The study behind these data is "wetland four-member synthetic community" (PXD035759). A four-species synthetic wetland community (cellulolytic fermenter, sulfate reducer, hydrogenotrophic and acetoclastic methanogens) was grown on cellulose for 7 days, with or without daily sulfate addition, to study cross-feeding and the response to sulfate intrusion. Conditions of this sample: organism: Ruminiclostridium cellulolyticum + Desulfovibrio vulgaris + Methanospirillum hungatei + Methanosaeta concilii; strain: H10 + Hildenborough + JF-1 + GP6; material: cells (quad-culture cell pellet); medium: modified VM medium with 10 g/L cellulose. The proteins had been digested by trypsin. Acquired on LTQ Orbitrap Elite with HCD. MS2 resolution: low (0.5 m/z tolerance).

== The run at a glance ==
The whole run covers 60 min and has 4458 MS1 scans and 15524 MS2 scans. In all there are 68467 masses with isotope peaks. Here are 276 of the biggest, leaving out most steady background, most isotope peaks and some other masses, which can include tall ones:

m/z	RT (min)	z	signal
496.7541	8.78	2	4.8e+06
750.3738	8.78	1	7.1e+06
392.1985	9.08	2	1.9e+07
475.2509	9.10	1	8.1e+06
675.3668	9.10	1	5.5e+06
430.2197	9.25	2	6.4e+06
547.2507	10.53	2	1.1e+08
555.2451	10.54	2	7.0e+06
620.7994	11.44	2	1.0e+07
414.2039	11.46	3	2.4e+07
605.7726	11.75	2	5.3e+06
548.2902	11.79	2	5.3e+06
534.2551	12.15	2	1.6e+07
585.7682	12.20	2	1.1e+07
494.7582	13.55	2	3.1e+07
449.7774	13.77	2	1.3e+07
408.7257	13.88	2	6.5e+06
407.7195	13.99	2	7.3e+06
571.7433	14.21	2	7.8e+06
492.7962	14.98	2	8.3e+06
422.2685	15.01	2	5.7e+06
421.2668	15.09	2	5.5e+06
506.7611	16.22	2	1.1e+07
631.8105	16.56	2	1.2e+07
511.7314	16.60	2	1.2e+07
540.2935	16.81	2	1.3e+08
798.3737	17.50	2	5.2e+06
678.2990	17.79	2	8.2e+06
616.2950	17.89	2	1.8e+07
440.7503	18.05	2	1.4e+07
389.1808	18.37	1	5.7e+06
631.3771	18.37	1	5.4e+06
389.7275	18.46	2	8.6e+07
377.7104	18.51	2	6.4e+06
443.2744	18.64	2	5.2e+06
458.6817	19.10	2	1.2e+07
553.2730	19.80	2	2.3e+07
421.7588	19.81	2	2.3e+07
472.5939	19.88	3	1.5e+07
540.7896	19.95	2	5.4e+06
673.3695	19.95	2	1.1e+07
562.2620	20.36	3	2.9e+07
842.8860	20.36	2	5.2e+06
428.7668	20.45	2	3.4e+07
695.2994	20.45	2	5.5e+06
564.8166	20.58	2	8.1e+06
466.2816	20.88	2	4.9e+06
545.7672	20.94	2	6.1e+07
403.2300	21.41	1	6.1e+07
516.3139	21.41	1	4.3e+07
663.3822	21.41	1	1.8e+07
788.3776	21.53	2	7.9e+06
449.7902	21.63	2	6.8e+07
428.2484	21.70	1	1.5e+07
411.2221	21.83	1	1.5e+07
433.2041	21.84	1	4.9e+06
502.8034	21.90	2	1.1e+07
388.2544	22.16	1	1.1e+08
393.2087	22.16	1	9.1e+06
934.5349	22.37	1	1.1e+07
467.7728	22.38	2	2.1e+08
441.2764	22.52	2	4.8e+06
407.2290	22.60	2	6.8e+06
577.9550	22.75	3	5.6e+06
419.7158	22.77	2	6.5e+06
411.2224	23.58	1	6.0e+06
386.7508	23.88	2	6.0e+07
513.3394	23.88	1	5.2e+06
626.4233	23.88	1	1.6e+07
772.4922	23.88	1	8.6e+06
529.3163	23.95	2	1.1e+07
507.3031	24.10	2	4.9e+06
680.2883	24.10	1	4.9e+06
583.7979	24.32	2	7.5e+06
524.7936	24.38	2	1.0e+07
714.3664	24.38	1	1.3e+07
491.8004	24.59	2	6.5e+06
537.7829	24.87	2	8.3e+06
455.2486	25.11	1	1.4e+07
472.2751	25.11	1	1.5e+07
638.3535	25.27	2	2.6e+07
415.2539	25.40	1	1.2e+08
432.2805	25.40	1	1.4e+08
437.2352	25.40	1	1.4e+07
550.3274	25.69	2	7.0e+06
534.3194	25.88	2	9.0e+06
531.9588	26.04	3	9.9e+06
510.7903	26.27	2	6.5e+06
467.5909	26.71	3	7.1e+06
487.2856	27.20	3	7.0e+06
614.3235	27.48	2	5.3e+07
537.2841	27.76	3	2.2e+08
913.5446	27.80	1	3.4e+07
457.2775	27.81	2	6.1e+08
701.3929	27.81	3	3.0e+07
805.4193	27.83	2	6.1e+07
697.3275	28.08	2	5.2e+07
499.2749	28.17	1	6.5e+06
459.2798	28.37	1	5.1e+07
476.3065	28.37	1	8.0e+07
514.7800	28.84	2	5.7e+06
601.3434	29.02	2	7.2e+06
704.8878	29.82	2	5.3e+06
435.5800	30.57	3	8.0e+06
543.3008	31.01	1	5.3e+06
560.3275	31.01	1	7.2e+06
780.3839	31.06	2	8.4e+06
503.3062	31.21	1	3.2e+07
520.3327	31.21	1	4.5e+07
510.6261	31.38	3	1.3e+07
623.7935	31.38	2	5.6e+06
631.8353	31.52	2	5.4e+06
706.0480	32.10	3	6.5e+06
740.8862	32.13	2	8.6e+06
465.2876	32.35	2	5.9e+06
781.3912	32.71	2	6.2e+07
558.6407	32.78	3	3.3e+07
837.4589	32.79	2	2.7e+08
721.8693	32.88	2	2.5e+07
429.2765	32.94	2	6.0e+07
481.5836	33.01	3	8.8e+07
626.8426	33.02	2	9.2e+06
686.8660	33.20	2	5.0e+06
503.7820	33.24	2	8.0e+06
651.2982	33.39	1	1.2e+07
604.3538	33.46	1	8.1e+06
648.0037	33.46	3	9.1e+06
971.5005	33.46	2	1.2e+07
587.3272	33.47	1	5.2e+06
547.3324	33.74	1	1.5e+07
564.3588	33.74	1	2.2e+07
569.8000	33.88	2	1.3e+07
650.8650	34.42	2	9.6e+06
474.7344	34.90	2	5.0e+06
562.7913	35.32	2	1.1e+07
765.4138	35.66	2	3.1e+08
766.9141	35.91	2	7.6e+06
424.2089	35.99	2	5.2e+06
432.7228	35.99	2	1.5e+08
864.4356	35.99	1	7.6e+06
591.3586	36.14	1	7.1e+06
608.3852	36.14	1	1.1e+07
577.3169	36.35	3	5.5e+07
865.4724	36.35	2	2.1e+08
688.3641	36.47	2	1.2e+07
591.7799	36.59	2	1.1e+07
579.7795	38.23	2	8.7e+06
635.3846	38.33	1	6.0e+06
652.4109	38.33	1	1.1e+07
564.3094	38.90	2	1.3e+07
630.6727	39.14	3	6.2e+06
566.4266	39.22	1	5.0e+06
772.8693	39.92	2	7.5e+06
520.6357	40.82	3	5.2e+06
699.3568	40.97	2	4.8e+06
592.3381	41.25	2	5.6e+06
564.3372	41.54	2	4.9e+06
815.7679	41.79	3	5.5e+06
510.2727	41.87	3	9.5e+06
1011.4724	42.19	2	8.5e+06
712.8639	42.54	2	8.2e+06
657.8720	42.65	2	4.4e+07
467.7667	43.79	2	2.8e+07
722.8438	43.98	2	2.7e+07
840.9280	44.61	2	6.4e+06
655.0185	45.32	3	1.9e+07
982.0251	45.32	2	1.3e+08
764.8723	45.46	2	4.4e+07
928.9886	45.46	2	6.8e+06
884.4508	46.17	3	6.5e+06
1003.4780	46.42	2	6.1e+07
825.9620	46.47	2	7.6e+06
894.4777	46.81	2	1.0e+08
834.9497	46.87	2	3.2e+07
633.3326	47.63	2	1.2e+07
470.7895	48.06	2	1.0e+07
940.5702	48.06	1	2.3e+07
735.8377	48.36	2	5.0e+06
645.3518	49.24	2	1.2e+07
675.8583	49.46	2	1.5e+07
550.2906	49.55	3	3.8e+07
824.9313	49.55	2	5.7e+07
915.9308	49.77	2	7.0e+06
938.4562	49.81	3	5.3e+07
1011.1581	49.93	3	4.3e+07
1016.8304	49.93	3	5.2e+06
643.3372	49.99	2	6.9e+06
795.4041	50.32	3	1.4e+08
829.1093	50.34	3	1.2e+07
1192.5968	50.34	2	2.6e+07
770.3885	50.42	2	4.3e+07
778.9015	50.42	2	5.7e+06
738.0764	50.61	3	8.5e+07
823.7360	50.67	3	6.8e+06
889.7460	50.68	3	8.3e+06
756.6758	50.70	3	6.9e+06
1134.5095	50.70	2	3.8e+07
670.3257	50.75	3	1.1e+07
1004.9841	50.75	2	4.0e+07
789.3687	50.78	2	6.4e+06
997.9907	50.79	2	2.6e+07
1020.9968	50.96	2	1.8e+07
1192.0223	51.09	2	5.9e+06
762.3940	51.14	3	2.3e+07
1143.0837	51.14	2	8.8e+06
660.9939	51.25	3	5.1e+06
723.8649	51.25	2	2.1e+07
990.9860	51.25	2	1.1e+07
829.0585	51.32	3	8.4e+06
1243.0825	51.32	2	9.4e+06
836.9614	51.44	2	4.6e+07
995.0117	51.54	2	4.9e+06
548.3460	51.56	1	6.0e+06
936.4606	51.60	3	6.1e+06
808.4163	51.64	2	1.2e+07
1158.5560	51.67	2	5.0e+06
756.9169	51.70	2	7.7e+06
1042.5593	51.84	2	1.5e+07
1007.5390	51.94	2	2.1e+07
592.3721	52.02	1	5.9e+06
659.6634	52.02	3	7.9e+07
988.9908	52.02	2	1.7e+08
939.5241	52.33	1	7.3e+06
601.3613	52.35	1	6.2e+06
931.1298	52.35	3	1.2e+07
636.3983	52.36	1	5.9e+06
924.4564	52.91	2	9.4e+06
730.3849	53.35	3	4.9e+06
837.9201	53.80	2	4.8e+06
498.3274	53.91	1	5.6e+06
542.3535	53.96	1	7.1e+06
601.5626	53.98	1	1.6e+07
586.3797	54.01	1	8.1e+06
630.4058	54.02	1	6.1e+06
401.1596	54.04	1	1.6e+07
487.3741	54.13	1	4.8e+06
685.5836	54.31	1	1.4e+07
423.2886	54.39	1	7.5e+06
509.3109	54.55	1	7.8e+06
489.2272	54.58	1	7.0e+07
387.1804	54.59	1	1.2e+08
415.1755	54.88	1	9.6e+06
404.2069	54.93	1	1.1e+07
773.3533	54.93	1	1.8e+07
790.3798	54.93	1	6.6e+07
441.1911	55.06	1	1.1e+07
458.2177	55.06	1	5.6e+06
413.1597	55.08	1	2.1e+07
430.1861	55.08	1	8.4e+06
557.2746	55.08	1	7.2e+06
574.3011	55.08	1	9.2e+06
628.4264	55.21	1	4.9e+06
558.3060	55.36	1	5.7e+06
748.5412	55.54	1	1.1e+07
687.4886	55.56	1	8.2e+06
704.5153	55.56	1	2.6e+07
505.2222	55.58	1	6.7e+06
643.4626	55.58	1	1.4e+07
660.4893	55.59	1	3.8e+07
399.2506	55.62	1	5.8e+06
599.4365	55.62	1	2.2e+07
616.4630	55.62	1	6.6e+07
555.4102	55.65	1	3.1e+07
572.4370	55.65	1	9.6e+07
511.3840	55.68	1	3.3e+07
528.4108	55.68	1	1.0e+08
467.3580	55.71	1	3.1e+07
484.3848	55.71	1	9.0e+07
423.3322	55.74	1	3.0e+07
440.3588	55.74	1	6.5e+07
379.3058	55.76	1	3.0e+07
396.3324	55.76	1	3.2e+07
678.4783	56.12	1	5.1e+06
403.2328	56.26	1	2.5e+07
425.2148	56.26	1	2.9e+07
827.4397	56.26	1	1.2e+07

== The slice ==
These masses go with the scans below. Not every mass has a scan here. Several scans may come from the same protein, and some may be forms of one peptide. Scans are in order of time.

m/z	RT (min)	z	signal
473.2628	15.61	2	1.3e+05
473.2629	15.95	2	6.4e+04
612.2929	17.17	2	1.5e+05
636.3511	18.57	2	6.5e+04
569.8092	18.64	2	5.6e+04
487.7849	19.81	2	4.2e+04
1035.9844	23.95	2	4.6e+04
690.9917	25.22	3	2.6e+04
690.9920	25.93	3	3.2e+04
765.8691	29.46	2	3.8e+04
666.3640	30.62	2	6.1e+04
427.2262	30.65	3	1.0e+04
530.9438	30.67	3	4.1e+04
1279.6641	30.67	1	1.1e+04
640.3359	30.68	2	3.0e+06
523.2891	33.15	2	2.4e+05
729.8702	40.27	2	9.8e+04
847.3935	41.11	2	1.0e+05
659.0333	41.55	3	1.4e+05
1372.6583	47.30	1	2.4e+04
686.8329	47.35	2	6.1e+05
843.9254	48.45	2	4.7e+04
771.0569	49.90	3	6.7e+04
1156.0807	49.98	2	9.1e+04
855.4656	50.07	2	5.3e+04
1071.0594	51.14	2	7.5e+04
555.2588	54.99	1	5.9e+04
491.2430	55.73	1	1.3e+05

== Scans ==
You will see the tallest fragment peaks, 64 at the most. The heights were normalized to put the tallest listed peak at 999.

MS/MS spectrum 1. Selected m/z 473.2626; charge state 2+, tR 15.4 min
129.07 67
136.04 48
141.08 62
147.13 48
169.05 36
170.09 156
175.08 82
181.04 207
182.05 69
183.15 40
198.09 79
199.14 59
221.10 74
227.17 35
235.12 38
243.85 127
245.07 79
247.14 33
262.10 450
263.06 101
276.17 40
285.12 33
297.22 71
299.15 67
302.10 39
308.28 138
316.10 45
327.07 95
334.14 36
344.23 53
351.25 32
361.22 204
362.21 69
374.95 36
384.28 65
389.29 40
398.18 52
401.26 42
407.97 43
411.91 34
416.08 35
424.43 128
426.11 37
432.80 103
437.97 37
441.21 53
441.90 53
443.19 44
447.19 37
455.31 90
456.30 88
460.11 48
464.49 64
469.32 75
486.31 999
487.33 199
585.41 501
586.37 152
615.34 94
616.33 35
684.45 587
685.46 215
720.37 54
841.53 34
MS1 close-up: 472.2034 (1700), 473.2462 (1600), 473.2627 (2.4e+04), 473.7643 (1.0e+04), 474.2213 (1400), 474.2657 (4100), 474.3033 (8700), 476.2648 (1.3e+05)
Hits: {"NM[Oxidation]VVPITR": "99%"}
Peak annotations:
y1: 175.08
y4 2+: 243.85
b2: 262.10
y2: 276.17
b3-NH3: 344.23
b3: 361.22
b3 M+1: 362.21
y3: 389.29
b4-NH3: 443.19
y4-NH3: 469.32
y4: 486.31
y4 M+1: 487.33
y5: 585.41
y5 M+1: 586.37
y6: 684.45
y6 M+1: 685.46

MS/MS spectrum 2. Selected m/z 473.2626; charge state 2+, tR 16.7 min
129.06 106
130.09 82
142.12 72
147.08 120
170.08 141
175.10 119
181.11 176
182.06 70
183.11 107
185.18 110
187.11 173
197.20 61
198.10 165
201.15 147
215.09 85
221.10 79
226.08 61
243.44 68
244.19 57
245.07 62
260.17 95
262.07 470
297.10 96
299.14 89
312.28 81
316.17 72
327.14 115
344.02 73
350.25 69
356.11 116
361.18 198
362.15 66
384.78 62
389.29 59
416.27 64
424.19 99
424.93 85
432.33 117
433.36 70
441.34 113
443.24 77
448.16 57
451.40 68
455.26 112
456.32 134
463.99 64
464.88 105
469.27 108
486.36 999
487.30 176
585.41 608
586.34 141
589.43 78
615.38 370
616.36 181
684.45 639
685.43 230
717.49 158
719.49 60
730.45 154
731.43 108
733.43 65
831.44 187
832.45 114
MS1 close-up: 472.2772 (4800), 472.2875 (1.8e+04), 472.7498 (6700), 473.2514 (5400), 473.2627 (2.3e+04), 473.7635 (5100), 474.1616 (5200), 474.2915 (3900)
Same precursor as scan 1. Recurring here: that scan's b2, b3, y1, y3, y4, y5 and y6.
Hits: {"NM[Oxidation]VVPITR": "99%"}
Peak annotations:
y1: 175.10
b2-NH3: 245.07
b2: 262.07
b3-NH3: 344.02
b3: 361.18
b3 M+1: 362.15
y3: 389.29
y7 2+: 416.27
b4-NH3: 443.24
y4-NH3: 469.27
y4: 486.36
y4 M+1: 487.30
y5: 585.41
y5 M+1: 586.34
y6: 684.45
y6 M+1: 685.43
y7: 831.44
y7 M+1: 832.45

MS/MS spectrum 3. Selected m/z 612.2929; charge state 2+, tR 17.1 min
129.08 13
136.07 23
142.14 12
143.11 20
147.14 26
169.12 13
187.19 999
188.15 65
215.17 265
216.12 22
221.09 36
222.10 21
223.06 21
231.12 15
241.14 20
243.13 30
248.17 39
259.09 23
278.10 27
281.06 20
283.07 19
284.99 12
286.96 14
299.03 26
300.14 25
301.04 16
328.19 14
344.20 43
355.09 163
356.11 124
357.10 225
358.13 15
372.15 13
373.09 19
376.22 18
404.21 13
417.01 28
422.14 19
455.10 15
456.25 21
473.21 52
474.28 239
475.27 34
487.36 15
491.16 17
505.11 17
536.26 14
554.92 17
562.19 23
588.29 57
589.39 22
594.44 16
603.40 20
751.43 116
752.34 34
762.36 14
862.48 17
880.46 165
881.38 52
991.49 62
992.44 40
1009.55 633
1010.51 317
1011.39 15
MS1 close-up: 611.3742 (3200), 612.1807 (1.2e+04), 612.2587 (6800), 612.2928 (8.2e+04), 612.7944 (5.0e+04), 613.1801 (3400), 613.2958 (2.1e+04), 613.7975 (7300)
Hits: {"TIEEYNPETK": "99%"}
Peak annotations:
imm Y: 136.07
y1: 147.14
a2: 187.19
b2: 215.17
y2: 248.17
b3: 344.20
b4: 473.21
y4: 474.28
y4 M+1: 475.27
y5: 588.29
y5 M+1: 589.39
p-H2O 2+: 603.40
y6: 751.43
y6 M+1: 752.34
y7: 880.46
y7 M+1: 881.38
y8-H2O: 991.49
y8: 1009.55
y8 M+1: 1010.51

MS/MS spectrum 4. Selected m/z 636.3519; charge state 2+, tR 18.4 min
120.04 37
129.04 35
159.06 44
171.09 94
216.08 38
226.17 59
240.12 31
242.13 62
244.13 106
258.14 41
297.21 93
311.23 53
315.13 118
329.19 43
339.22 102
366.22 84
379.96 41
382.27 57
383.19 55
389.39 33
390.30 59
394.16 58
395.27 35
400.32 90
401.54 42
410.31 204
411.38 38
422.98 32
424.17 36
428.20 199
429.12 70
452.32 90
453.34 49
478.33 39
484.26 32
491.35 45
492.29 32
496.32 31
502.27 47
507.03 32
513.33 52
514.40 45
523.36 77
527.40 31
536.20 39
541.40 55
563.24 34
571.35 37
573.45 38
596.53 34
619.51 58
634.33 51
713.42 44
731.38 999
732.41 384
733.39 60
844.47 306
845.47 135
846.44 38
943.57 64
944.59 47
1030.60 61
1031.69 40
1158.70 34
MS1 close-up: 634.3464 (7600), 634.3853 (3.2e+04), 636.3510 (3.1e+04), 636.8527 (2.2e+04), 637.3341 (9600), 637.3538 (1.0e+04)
Hits: {"IGASVIPASGGNTK": "99%"}
Peak annotations:
y1-H2O: 129.04
b2: 171.09
b3: 242.13
b4-H2O: 311.23
b4: 329.19
y8 2+: 366.22
a5: 400.32
b5-H2O: 410.31
b5-H2O M+1: 411.38
b5: 428.20
b5 M+1: 429.12
a6: 513.33
b6-H2O: 523.36
b6: 541.40
y6: 563.24
y7: 634.33
y8-H2O: 713.42
y8: 731.38
y8 M+1: 732.41
y9: 844.47
y9 M+1: 845.47
y10: 943.57
y10 M+1: 944.59
y11: 1030.60
y11 M+1: 1031.69
y13: 1158.70

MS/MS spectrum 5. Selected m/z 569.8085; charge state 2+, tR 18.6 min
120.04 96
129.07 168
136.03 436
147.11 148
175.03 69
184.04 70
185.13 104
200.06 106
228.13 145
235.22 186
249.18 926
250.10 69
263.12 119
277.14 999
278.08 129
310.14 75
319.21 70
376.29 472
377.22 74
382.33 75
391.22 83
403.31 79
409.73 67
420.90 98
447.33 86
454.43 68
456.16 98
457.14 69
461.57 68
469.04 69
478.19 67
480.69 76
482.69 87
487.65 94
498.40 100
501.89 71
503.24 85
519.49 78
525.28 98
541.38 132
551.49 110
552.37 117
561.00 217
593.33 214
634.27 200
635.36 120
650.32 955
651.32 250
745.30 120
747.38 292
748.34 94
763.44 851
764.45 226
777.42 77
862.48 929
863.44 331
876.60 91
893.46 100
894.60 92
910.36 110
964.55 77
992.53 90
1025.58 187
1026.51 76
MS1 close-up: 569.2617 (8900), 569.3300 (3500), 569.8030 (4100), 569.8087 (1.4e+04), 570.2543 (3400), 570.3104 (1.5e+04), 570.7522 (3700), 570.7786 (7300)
Hits: {"IYVIGGSNSTK": "99%"}
Peak annotations:
y1-H2O: 129.07
imm Y: 136.03
y1: 147.11
a2: 249.18
b2: 277.14
b3: 376.29
b3 M+1: 377.22
y8 2+: 382.33
p-H2O 2+: 561.00
y6: 593.33
y7: 650.32
y7 M+1: 651.32
y8: 763.44
y8 M+1: 764.45
y9: 862.48
y9 M+1: 863.44
a10: 964.55
b10: 992.53
y10: 1025.58
y10 M+1: 1026.51

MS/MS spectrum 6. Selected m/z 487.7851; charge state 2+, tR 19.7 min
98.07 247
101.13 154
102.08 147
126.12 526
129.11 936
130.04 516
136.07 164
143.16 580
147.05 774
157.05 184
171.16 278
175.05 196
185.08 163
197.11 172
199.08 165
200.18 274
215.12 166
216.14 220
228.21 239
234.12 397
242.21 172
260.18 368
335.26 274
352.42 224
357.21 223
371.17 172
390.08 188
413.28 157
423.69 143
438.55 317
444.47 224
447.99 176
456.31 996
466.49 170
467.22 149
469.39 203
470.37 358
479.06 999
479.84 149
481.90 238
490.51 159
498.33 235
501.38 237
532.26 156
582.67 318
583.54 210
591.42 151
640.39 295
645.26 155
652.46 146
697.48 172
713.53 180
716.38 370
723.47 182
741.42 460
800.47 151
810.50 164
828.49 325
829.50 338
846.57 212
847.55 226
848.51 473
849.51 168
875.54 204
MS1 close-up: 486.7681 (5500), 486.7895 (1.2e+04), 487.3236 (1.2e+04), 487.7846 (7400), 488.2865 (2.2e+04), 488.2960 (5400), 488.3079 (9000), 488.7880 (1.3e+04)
Hits: {"VGDRVLTSK": "95%"}
Peak annotations:
a2: 129.11
y1: 147.05
b2: 157.05
y2: 234.12
y3: 335.26
y6 2+: 352.42
y8 2+: 438.55
p-H2O 2+: 479.06
b6: 640.39
b7-H2O: 723.47
b7: 741.42
y7-H2O or a8: 800.47
b8-H2O: 810.50
b8: 828.49
y8: 875.54

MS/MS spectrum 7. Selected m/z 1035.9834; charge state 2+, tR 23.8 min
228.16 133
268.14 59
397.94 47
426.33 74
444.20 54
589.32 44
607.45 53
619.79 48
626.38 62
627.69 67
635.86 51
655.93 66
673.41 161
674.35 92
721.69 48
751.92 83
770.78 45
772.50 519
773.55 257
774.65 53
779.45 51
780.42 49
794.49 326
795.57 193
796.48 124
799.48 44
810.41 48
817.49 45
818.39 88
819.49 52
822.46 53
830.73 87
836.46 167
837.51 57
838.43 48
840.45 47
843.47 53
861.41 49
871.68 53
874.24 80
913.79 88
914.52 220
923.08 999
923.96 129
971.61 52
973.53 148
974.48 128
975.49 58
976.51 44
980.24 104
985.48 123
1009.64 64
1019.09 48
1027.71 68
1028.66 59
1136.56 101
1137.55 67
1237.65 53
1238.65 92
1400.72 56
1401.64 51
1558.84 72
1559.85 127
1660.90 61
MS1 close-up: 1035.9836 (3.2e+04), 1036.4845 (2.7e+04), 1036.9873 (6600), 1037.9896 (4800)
Hits: {"LNPSTGTYTYHYGNGNVGR": "99%"}
Peak annotations:
b2: 228.16
y7: 673.41
y7 M+1: 674.35
b8-NH3: 817.49
y8-H2O: 818.39
y15 2+: 830.73
y8: 836.46
y8 M+1: 837.51
y16 2+: 874.24
y9: 973.53
y10: 1136.56
y10 M+1: 1137.55
y11: 1237.65
y12: 1400.72
y12 M+1: 1401.64
y14: 1558.84

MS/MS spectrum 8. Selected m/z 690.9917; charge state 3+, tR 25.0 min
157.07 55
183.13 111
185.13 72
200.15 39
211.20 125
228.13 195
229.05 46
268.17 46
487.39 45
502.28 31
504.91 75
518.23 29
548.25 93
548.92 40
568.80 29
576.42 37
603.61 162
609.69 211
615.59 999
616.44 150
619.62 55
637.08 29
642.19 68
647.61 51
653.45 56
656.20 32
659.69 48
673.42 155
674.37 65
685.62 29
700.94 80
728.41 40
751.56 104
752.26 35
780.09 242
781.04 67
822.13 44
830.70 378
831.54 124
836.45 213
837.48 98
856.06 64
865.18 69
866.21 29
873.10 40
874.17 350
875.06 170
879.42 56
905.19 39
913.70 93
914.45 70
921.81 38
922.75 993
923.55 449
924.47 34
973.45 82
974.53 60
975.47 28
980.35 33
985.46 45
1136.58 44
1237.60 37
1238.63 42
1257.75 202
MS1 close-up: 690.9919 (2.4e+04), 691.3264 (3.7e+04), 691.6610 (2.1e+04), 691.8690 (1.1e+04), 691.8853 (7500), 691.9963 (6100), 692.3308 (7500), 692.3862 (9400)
The same neutral mass as scan 7, at another charge. The peaks in common include scan 7's b2, y7, y8, y9, y10, y11, y15 2+ and y16 2+.
Hits: {"LNPSTGTYTYHYGNGNVGR": "99%"}
Peak annotations:
a2: 200.15
b2-NH3: 211.20
b2: 228.13
y9 2+: 487.39
y5: 502.28
y15-H2O 3+ or y15-NH3 3+: 548.25
y10 2+: 568.80
y17 3+: 615.59
y7: 673.42
y7 M+1: 674.37
y12 2+: 700.94
b13 2+: 728.41
y13 2+: 751.56
y14 2+: 780.09
y15 2+: 830.70
y8: 836.45
y8 M+1: 837.48
y16 2+: 874.17
y17-H2O 2+: 913.70
y17 2+: 922.75
y9: 973.45
y9 M+1: 974.53
y10: 1136.58
y11: 1237.60

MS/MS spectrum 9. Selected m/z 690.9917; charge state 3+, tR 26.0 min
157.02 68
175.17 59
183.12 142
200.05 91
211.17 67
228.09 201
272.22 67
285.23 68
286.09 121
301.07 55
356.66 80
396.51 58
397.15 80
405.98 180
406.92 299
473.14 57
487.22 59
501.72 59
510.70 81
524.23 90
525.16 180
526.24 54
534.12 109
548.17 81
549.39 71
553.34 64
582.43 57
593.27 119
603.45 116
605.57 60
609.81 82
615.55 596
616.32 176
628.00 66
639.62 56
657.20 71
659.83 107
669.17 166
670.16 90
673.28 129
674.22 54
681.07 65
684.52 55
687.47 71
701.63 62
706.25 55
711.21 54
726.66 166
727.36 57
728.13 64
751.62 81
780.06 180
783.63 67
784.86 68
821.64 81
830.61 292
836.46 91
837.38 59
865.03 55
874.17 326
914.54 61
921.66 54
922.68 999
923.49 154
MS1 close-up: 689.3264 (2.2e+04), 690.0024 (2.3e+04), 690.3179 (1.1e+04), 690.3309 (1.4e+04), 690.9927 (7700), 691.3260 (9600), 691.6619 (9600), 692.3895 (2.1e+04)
The same precursor as scan 8. Shared peaks include that scan's y8, y9 2+, y13 2+, y14 2+, y15 2+, y16 2+, y17 2+ and y17 3+.
Hits: {"LNPSTGTYTYHYGNGNVGR": "99%"}
Peak annotations:
y1: 175.17
a2: 200.05
b2-NH3: 211.17
b2: 228.09
y9 2+: 487.22
b6-NH3: 553.34
y17 3+: 615.55
y7: 673.28
y7 M+1: 674.22
y13 2+: 751.62
y14 2+: 780.06
y15 2+: 830.61
y8: 836.46
y8 M+1: 837.38
y16 2+: 874.17
y17 2+: 922.68

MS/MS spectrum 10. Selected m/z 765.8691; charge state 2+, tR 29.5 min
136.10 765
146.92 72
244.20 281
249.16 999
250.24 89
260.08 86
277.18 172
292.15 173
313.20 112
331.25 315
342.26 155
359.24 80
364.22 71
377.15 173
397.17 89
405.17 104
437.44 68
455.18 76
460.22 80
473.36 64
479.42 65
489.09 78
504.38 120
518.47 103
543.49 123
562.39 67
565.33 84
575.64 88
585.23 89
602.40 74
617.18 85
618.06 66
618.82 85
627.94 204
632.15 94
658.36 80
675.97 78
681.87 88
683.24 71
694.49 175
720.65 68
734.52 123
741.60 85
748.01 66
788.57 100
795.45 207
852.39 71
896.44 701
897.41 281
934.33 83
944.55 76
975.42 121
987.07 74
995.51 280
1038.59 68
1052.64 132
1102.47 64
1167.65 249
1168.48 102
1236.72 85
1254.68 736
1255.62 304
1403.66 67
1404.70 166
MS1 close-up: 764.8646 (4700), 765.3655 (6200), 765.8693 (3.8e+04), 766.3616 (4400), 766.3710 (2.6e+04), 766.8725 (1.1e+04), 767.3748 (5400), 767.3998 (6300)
Hits: {"LYSN[Deamidated]GVTTESFSPK": "99%"}
Peak annotations:
imm Y: 136.10
y2: 244.20
a2: 249.16
b2: 277.18
y3-H2O: 313.20
y3: 331.25
b3: 364.22
y4-H2O: 460.22
b4: 479.42
y5: 565.33
y12-H2O 2+: 618.82
y12 2+: 627.94
y6: 694.49
y7: 795.45
y8: 896.44
y8 M+1: 897.41
y9: 995.51
y10: 1052.64
y11: 1167.65
y11 M+1: 1168.48
y12-H2O: 1236.72
y12: 1254.68
y12 M+1: 1255.62

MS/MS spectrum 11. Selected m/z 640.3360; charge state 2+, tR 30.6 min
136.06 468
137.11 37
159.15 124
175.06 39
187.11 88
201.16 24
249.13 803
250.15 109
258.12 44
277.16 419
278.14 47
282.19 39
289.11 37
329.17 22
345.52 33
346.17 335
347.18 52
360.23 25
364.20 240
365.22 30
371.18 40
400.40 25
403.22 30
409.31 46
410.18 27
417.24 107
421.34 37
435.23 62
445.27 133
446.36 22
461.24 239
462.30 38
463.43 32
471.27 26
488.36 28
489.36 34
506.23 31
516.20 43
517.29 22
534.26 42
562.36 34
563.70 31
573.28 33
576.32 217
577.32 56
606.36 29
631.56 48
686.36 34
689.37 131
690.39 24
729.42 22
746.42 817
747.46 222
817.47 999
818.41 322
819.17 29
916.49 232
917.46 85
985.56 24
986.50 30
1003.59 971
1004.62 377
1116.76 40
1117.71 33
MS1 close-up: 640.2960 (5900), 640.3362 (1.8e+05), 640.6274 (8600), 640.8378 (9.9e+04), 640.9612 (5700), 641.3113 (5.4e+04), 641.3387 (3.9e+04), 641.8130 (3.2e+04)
Hits: {"YLSVAGLDTANR": "99%"}
Peak annotations:
y1: 175.06
a2: 249.13
b2: 277.16
y2: 289.11
b3-H2O: 346.17
y3: 360.23
b3: 364.20
b3 M+1: 365.22
y8 2+: 409.31
a4: 435.23
b4-H2O: 445.27
b4-H2O M+1: 446.36
y4: 461.24
y4 M+1: 462.30
a5: 506.23
b5-H2O: 516.20
b5: 534.26
b6-H2O: 573.28
y5: 576.32
y5 M+1: 577.32
b7-H2O: 686.36
y6: 689.37
y6 M+1: 690.39
y7-NH3: 729.42
y7: 746.42
y7 M+1: 747.46
y8: 817.47
y8 M+1: 818.41
y9: 916.49
y9 M+1: 917.46
y10-H2O: 985.56
y10-NH3: 986.50
y10: 1003.59
y10 M+1: 1004.62
y11: 1116.76
y11 M+1: 1117.71

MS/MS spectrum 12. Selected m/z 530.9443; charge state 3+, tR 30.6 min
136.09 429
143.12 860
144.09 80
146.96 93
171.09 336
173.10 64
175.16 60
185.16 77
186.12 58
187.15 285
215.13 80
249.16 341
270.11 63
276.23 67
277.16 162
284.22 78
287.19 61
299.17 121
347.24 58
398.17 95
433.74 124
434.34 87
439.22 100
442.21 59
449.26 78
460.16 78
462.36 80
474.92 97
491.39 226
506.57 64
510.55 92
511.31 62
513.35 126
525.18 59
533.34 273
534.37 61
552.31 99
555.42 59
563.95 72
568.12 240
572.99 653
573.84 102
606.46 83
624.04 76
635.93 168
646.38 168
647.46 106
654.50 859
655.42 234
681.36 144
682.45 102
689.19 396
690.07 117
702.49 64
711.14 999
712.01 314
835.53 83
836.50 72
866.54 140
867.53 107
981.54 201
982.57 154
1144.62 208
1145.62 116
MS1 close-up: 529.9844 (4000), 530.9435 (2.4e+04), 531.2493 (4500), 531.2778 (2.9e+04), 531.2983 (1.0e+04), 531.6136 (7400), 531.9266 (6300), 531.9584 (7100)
Hits: {"AVLYYDGKELYTR": "99%"}
Peak annotations:
imm Y: 136.09
a2: 143.12
b2: 171.09
y1: 175.16
y2: 276.23
b3: 284.22
y7 2+: 433.74
y3: 439.22
y8 2+: 491.39
p-H2O 3+: 525.18
y4: 552.31
y9-H2O 2+: 563.95
y9 2+: 572.99
y10 2+: 654.50
y5: 681.36
y11 2+: 711.14
y7: 866.54
y8: 981.54
y8 M+1: 982.57
y9: 1144.62
y9 M+1: 1145.62

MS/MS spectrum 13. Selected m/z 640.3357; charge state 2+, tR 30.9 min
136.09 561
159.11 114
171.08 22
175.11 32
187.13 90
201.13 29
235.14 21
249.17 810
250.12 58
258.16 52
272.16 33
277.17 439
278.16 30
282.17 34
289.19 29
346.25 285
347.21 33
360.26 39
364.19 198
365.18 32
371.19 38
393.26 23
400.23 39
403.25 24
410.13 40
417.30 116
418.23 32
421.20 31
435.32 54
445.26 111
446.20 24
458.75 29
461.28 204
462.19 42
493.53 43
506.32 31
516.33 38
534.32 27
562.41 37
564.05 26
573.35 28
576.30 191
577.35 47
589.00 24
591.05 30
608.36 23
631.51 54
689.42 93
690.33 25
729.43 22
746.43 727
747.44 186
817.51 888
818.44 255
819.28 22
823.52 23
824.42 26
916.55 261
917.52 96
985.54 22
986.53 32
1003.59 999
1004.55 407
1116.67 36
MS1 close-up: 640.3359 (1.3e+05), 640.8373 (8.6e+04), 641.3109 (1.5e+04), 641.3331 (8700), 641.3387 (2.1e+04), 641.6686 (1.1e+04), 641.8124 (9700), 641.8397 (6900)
The same precursor as scan 11 and at about the same time. Shared peaks include scan 11's y4, y5, y6, y7, y8, y9, y10 and y11.
Hits: {"YLSVAGLDTANR": "99%"}
Peak annotations:
y1: 175.11
a2: 249.17
y2-NH3: 272.16
b2: 277.17
y2: 289.19
b3-H2O: 346.25
y3: 360.26
b3: 364.19
b3 M+1: 365.18
a4: 435.32
b4-H2O: 445.26
b4-H2O M+1: 446.20
y9 2+: 458.75
y4: 461.28
y4 M+1: 462.19
a5: 506.32
b5-H2O: 516.33
b5: 534.32
b6-H2O: 573.35
y5: 576.30
y5 M+1: 577.35
p-H2O 2+: 631.51
y6: 689.42
y6 M+1: 690.33
y7-NH3: 729.43
y7: 746.43
y7 M+1: 747.44
y8: 817.51
y8 M+1: 818.44
y9: 916.55
y9 M+1: 917.52
y10-H2O: 985.54
y10-NH3: 986.53
y10: 1003.59
y10 M+1: 1004.55
y11: 1116.67

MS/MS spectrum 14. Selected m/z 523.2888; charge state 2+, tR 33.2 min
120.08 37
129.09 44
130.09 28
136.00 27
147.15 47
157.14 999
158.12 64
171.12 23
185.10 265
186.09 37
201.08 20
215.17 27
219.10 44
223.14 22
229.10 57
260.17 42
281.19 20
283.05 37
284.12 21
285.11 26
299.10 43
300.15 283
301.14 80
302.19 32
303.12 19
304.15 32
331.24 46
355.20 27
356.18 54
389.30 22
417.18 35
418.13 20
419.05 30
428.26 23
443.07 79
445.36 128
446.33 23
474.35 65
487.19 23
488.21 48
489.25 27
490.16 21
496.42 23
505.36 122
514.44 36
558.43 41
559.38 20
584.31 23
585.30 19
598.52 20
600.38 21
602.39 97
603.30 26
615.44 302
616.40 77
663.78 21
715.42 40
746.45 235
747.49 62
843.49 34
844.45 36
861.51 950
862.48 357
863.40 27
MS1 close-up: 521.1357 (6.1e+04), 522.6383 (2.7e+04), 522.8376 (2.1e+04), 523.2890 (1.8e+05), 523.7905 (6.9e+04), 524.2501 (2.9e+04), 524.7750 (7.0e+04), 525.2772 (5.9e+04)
Hits: {"AIDMGINALK": "99%"}
Peak annotations:
y1-H2O: 129.09
y1: 147.15
a2: 157.14
b2: 185.10
y2: 260.17
b3: 300.15
y3: 331.24
y4-NH3: 428.26
y4: 445.36
y4 M+1: 446.33
b5: 488.21
y5: 558.43
y5 M+1: 559.38
y6: 615.44
y6 M+1: 616.40
b7: 715.42
y7: 746.45
y7 M+1: 747.49
y8-H2O: 843.49
y8-NH3: 844.45
y8: 861.51
y8 M+1: 862.48

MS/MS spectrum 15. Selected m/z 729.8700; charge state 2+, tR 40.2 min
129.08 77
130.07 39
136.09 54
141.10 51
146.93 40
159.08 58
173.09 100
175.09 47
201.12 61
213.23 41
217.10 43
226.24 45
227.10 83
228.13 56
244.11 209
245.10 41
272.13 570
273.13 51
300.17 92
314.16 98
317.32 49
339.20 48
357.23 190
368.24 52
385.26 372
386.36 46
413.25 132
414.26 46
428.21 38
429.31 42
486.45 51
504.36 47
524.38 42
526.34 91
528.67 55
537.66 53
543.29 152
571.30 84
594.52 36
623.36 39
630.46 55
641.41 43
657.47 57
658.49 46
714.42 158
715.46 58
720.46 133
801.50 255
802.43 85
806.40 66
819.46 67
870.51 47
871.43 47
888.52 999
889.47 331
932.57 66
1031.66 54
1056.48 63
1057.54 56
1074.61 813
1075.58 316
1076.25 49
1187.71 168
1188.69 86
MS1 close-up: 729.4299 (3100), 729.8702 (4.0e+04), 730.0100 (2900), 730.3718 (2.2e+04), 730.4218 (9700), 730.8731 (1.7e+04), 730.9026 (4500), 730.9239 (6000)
Hits: {"DGVLWSSGNGTPLR": "99%"}
Peak annotations:
imm W: 159.08
b2: 173.09
y1: 175.09
a3: 244.11
b3: 272.13
a4: 357.23
y3 or b4: 385.26
y4: 486.45
y5-NH3: 526.34
y5 or a5: 543.29
b5: 571.30
y11 2+: 594.52
a6: 630.46
y6: 657.47
y7: 714.42
y7 M+1: 715.46
y8: 801.50
b8: 802.43
y9-H2O: 870.51
y9: 888.52
y9 M+1: 889.47
y10: 1074.61
y10 M+1: 1075.58
y11: 1187.71
y11 M+1: 1188.69

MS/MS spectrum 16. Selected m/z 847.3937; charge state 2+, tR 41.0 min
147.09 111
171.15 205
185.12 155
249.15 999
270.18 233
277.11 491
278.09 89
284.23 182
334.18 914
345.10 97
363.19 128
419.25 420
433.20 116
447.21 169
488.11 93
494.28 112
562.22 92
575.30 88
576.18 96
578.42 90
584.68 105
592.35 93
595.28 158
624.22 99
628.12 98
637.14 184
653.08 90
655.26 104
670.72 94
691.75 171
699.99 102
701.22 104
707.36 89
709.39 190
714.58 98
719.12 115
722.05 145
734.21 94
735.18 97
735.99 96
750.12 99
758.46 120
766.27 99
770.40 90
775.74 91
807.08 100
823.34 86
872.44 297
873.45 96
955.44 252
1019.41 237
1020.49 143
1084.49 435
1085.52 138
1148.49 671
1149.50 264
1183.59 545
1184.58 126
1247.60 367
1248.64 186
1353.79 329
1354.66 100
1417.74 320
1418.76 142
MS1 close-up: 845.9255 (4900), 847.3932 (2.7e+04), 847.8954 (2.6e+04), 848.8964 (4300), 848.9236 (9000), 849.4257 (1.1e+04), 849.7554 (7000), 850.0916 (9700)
Hits: {"YLGLVEM[Oxidation]YNTMTDK": "99%"}
Peak annotations:
y1: 147.09
a2: 249.15
b2: 277.11
b3: 334.18
y3-H2O: 345.10
y3: 363.19
a4: 419.25
b4: 447.21
y4: 494.28
y5: 595.28
y10 2+: 624.22
y6: 709.39
y7: 872.44
y7 M+1: 873.45
y8: 1019.41
y8 M+1: 1020.49
y9: 1148.49
y9 M+1: 1149.50
b10-NH3: 1183.59
b10-NH3 M+1: 1184.58
y10: 1247.60
y10 M+1: 1248.64
y12: 1417.74
y12 M+1: 1418.76

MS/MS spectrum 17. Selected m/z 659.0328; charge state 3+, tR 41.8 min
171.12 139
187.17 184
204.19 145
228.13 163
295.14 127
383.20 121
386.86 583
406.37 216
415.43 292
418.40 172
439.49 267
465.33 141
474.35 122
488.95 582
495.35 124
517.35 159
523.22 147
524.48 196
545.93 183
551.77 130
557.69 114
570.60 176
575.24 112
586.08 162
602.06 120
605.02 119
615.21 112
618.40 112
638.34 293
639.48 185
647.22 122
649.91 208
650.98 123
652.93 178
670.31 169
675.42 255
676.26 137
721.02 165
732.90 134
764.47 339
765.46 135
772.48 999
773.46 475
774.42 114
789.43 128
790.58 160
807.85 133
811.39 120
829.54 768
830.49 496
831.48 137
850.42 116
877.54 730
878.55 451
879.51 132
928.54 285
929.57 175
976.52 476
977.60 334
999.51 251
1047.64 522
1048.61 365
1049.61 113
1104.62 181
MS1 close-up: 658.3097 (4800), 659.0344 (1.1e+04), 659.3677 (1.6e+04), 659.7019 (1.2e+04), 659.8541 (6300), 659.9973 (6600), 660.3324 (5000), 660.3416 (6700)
Hits: {"E[Dehydrated]KPQVAEIVAVGPGTVVDGK": "70%", "EKPQVAE[Dehydrated]IVAVGPGTVVDGK": "15%"}
Peak annotations (best match):
y2-NH3: 187.17
y2: 204.19
y8 2+: 386.86
y9 2+: 415.43
y4: 418.40
b8 2+: 439.49
b4: 465.33
b9 2+: 488.95
y5: 517.35
b10 2+: 524.48
y6: 618.40
y7: 675.42
y7 M+1: 676.26
b15-H2O 2+: 721.02
b7: 764.47
b7 M+1: 765.46
y8: 772.48
y8 M+1: 773.46
y9: 829.54
y9 M+1: 830.49
b8: 877.54
b8 M+1: 878.55
y10: 928.54
y10 M+1: 929.57
b9: 976.52
b9 M+1: 977.60
y11: 999.51
b10: 1047.64
b10 M+1: 1048.61

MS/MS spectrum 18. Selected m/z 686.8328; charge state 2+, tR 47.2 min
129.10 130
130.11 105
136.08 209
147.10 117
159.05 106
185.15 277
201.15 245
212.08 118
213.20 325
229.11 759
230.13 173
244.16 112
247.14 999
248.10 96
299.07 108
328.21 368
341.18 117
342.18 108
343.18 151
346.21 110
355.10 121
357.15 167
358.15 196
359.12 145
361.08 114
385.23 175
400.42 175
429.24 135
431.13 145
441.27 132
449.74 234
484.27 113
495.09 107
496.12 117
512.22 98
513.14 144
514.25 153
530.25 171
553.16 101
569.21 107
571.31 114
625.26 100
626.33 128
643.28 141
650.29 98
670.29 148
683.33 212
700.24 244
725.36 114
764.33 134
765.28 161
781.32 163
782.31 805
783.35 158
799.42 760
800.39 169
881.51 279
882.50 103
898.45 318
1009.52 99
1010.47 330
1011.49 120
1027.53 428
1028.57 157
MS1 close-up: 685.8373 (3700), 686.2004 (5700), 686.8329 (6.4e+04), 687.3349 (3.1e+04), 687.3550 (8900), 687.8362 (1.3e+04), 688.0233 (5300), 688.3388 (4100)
Hits: {"NNEGDLGVVEVLD": "99%"}
Peak annotations:
a2: 201.15
b2-NH3: 212.08
b2: 229.11
y2: 247.14
y3-H2O: 328.21
b3-NH3: 341.18
y3: 346.21
b3: 358.15
b5-H2O: 512.22
b5-NH3: 513.14
b5: 530.25
b6-H2O: 625.26
b6-NH3: 626.33
b6: 643.28
b7-NH3: 683.33
b7: 700.24
b8-H2O: 781.32
b8-NH3: 782.31
b8-NH3 M+1: 783.35
b8: 799.42
b8 M+1: 800.39
b9-NH3: 881.51
b9-NH3 M+1: 882.50
b9: 898.45
b10-H2O: 1009.52
b10-NH3: 1010.47
b10-NH3 M+1: 1011.49
b10: 1027.53
b10 M+1: 1028.57

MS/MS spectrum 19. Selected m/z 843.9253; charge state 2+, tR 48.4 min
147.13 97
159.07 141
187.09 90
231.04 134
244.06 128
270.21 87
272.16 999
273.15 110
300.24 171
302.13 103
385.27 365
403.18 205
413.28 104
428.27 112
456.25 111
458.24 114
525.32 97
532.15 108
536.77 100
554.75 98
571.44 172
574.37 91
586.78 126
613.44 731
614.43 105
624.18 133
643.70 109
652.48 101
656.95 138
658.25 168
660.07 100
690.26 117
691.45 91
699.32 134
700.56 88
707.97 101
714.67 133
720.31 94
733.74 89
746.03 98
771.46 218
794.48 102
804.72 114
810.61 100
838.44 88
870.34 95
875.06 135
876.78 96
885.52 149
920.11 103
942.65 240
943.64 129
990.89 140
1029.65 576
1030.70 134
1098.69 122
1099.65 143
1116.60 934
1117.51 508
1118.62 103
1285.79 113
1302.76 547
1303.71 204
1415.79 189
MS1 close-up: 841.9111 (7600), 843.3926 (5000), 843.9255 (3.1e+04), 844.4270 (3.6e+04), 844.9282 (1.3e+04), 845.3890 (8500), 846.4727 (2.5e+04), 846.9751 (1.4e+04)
Compared with scan 15, this peptide measures about 228.11 Da heavier. Recurring here: that scan's b3 and b5. Shifted by that mass: scan 15's y1 to 403.18 (y3 here), y6 to 885.52 (y8 here), y7 to 942.65 (y9 here), y8 to 1029.65 (y10 here), y9 to 1116.60 (y11 here).
Hits: {"DGVLWSSGNGTPLRID": "99%"}
Peak annotations:
imm W: 159.07
b3: 272.16
b4: 385.27
y3: 403.18
b5: 571.44
y5: 613.44
y5 M+1: 614.43
b6: 658.25
y7: 771.46
y8: 885.52
y9: 942.65
y9 M+1: 943.64
y10: 1029.65
y10 M+1: 1030.70
y11: 1116.60
y11 M+1: 1117.51
y12: 1302.76
y12 M+1: 1303.71
y13: 1415.79

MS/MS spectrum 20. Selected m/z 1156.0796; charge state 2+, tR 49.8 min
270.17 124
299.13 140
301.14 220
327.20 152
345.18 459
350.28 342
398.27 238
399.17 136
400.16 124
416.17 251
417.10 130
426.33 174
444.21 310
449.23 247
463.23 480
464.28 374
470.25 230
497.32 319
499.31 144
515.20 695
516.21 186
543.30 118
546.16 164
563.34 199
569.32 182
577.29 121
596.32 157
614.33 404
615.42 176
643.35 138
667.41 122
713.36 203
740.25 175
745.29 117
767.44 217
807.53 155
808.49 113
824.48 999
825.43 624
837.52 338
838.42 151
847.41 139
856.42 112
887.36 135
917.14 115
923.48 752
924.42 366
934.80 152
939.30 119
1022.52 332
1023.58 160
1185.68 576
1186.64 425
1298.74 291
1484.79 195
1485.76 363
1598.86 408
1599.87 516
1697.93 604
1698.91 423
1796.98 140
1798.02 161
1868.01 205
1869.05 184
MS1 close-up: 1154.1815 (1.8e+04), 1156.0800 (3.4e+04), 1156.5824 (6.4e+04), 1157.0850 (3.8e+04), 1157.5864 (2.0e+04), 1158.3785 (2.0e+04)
Hits: {"DTAGVAVVNGEIYVVGGFNSTNK": "99%"}
Peak annotations:
b3-H2O: 270.17
b4-H2O: 327.20
b4: 345.18
a5: 416.17
b5-H2O: 426.33
b5: 444.21
y4: 449.23
b6-H2O: 497.32
b6: 515.20
b6 M+1: 516.21
y5: 563.34
b7-H2O: 596.32
b7: 614.33
b7 M+1: 615.42
b8: 713.36
y7: 767.44
y8: 824.48
y8 M+1: 825.43
a10: 856.42
y9: 923.48
y9 M+1: 924.42
y18 2+: 934.80
y10: 1022.52
y10 M+1: 1023.58
y11: 1185.68
y11 M+1: 1186.64
y12: 1298.74
y14: 1484.79
y15: 1598.86
y16: 1697.93
y16 M+1: 1698.91
y17: 1796.98
y17 M+1: 1798.02
y18: 1868.01
y18 M+1: 1869.05

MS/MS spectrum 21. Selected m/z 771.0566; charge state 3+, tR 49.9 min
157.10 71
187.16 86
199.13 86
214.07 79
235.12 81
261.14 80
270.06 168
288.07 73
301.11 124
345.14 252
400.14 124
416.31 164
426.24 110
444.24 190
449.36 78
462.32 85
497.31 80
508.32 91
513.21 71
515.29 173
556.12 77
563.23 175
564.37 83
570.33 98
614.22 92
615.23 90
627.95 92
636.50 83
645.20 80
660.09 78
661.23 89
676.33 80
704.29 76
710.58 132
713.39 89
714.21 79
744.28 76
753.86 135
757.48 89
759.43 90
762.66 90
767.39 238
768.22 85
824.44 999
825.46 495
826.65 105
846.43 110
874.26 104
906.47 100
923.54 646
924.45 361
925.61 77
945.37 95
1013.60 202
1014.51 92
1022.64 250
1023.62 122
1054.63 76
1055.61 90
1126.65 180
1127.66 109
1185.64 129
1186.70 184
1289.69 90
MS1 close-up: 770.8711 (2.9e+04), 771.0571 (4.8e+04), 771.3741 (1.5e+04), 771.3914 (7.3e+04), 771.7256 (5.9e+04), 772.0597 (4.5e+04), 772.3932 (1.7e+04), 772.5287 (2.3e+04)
The same neutral mass as scan 20, in a different charge state and at about the same time. The peaks in common include that scan's b8, y4, y5, y7, y8, y9, y10 and y11.
Hits: {"DTAGVAVVNGEIYVVGGFNSTNK": "99%"}
Peak annotations:
b2-H2O: 199.13
y2: 261.14
b3: 288.07
b4: 345.14
a5: 416.31
b5-H2O: 426.24
b5: 444.24
y4: 449.36
y9 2+: 462.32
b6-H2O: 497.31
b6: 515.29
y5: 563.23
y5 M+1: 564.37
b7: 614.22
b13-H2O 2+: 636.50
b8: 713.39
b15 2+: 744.28
y7: 767.39
y7 M+1: 768.22
y8: 824.44
y8 M+1: 825.46
y9-NH3: 906.47
y9: 923.54
y9 M+1: 924.45
b11: 1013.60
b11 M+1: 1014.51
y10: 1022.64
y10 M+1: 1023.62
b12: 1126.65
b12 M+1: 1127.66
y11: 1185.64
b13: 1289.69

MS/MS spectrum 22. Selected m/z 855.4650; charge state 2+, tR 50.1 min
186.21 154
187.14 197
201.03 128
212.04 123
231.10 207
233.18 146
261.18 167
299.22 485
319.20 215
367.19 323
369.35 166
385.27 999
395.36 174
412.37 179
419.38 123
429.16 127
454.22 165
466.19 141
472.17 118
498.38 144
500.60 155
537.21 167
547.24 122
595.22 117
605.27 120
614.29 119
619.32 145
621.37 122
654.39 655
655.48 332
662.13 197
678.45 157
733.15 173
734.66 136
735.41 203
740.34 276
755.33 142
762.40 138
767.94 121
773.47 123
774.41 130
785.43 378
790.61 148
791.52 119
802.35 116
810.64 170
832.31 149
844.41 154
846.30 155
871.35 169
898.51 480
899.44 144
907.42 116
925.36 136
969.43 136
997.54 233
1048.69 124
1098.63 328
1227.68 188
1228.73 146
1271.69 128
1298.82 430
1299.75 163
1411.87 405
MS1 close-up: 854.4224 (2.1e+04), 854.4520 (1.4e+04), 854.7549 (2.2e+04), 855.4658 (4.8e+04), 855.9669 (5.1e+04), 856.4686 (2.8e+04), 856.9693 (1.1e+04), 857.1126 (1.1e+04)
Hits: {"QGIIAETVLMPGDPLR": "99%"}
Peak annotations:
b2: 186.21
b3: 299.22
y3-H2O: 367.19
y3: 385.27
b4-NH3: 395.36
b4: 412.37
y11 2+: 614.29
y6: 654.39
y6 M+1: 655.48
y7: 785.43
y8: 898.51
y8 M+1: 899.44
y9: 997.54
y10: 1098.63
y11: 1227.68
y11 M+1: 1228.73
y12: 1298.82
y12 M+1: 1299.75
y13: 1411.87

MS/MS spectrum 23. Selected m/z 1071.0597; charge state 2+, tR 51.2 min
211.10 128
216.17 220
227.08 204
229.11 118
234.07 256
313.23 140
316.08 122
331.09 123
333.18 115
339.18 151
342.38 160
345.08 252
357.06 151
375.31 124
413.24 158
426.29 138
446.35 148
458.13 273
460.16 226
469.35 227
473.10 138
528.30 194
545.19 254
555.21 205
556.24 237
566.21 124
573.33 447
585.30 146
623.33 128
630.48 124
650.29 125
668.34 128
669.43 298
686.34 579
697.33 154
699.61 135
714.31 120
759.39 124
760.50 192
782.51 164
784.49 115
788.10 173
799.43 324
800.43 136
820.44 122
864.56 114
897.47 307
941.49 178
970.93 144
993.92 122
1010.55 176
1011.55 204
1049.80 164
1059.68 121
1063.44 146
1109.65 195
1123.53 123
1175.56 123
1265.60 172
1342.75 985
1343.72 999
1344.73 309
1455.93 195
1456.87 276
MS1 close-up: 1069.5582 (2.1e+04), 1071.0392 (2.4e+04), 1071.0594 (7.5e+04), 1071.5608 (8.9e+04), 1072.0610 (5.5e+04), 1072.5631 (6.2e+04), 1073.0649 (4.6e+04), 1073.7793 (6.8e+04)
Hits: {"IDTNEILPWGQDEAILVSK": "99%"}
Peak annotations:
b2-H2O: 211.10
y2-H2O: 216.17
b2: 229.11
y2: 234.07
y3: 333.18
b4-H2O: 426.29
y4: 446.35
a5: 545.19
b5-H2O: 555.21
b5-NH3: 556.24
b5: 573.33
y11 2+: 623.33
y6: 630.48
b6-H2O: 668.34
b6-NH3: 669.43
b6: 686.34
y7: 759.39
b7-NH3: 782.51
b7: 799.43
b7 M+1: 800.43
y16-H2O 2+: 897.47
y10: 1059.68
y12: 1342.75
y12 M+1: 1343.72
y13: 1455.93

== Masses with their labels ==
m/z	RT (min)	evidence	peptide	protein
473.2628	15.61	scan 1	NM[Oxidation]VVPITR	Chemotaxis protein CheA (B8I3N0)
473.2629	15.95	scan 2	NM[Oxidation]VVPITR	Chemotaxis protein CheA (B8I3N0)
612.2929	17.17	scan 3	TIEEYNPETK	Kelch repeat-containing protein (B8HZV6)
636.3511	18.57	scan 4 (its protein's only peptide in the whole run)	IGASVIPASGGNTK	Phenylacetate-coenzyme A ligase (B8I0K0) (rests on one peptide)
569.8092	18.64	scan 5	IYVIGGSNSTK	Kelch repeat-containing protein (B8HZV6)
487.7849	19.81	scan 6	VGDRVLTSK	groES
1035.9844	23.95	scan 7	LNPSTGTYTYHYGNGNVGR	Kelch repeat-containing protein (B8HZV6)
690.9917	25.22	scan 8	LNPSTGTYTYHYGNGNVGR	Kelch repeat-containing protein (B8HZV6)
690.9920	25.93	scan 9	LNPSTGTYTYHYGNGNVGR	Kelch repeat-containing protein (B8HZV6)
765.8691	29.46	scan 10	LYSN[Deamidated]GVTTESFSPK	Kelch repeat-containing protein (B8HZV6)
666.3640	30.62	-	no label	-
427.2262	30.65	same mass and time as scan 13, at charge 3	YLSVAGLDTANR	Kelch repeat-containing protein (B8HZV6)
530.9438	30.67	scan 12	AVLYYDGKELYTR	Kelch repeat-containing protein (B8HZV6)
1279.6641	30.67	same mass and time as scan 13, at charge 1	YLSVAGLDTANR	Kelch repeat-containing protein (B8HZV6)
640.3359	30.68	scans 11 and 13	YLSVAGLDTANR	Kelch repeat-containing protein (B8HZV6)
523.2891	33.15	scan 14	AIDMGINALK	Chemotaxis protein CheA (B8I3N0)
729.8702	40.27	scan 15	DGVLWSSGNGTPLR	Kelch repeat-containing protein (B8HZV6)
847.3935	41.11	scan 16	YLGLVEM[Oxidation]YNTMTDK	Kelch repeat-containing protein (B8HZV6)
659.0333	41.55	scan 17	E[Dehydrated]KPQVAEIVAVGPGTVVDGK (site uncertain)	groES
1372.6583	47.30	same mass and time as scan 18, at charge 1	NNEGDLGVVEVLD	Kelch repeat-containing protein (B8HZV6)
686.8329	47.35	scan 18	NNEGDLGVVEVLD	Kelch repeat-containing protein (B8HZV6)
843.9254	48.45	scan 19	DGVLWSSGNGTPLRID	Kelch repeat-containing protein (B8HZV6)
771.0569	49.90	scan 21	DTAGVAVVNGEIYVVGGFNSTNK	Kelch repeat-containing protein (B8HZV6)
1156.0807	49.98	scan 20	DTAGVAVVNGEIYVVGGFNSTNK	Kelch repeat-containing protein (B8HZV6)
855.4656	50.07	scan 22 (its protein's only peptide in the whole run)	QGIIAETVLMPGDPLR	deoD (rests on one peptide)
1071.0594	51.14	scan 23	IDTNEILPWGQDEAILVSK	Kelch repeat-containing protein (B8HZV6)
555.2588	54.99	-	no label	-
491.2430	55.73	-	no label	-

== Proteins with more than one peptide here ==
- Scans 1, 2 and 14: 2 peptides of Chemotaxis protein CheA (Ccel_2027, B8I3N0). These scans cover residues 170-179 and 605-612 of its 691 residues.
- Scans 3, 5, 7, 8, 9, 10, 11, 12, 13, 15, 16, 18, 19, 20, 21 and 23: 12 peptides of Kelch repeat-containing protein (Ccel_1097, B8HZV6). These scans cover residues 101-112, 294-307, 472-484, 617-635, 695-710, 758-776, 1312-1321, 1357-1370, 1393-1403, 1431-1453 and 1497-1509 of its 1557 residues.
- Scans 6 and 17: 2 peptides of Co-chaperonin GroES (groES, B8I5V9). These scans cover residues 33-52 and 60-68 of its 94 residues.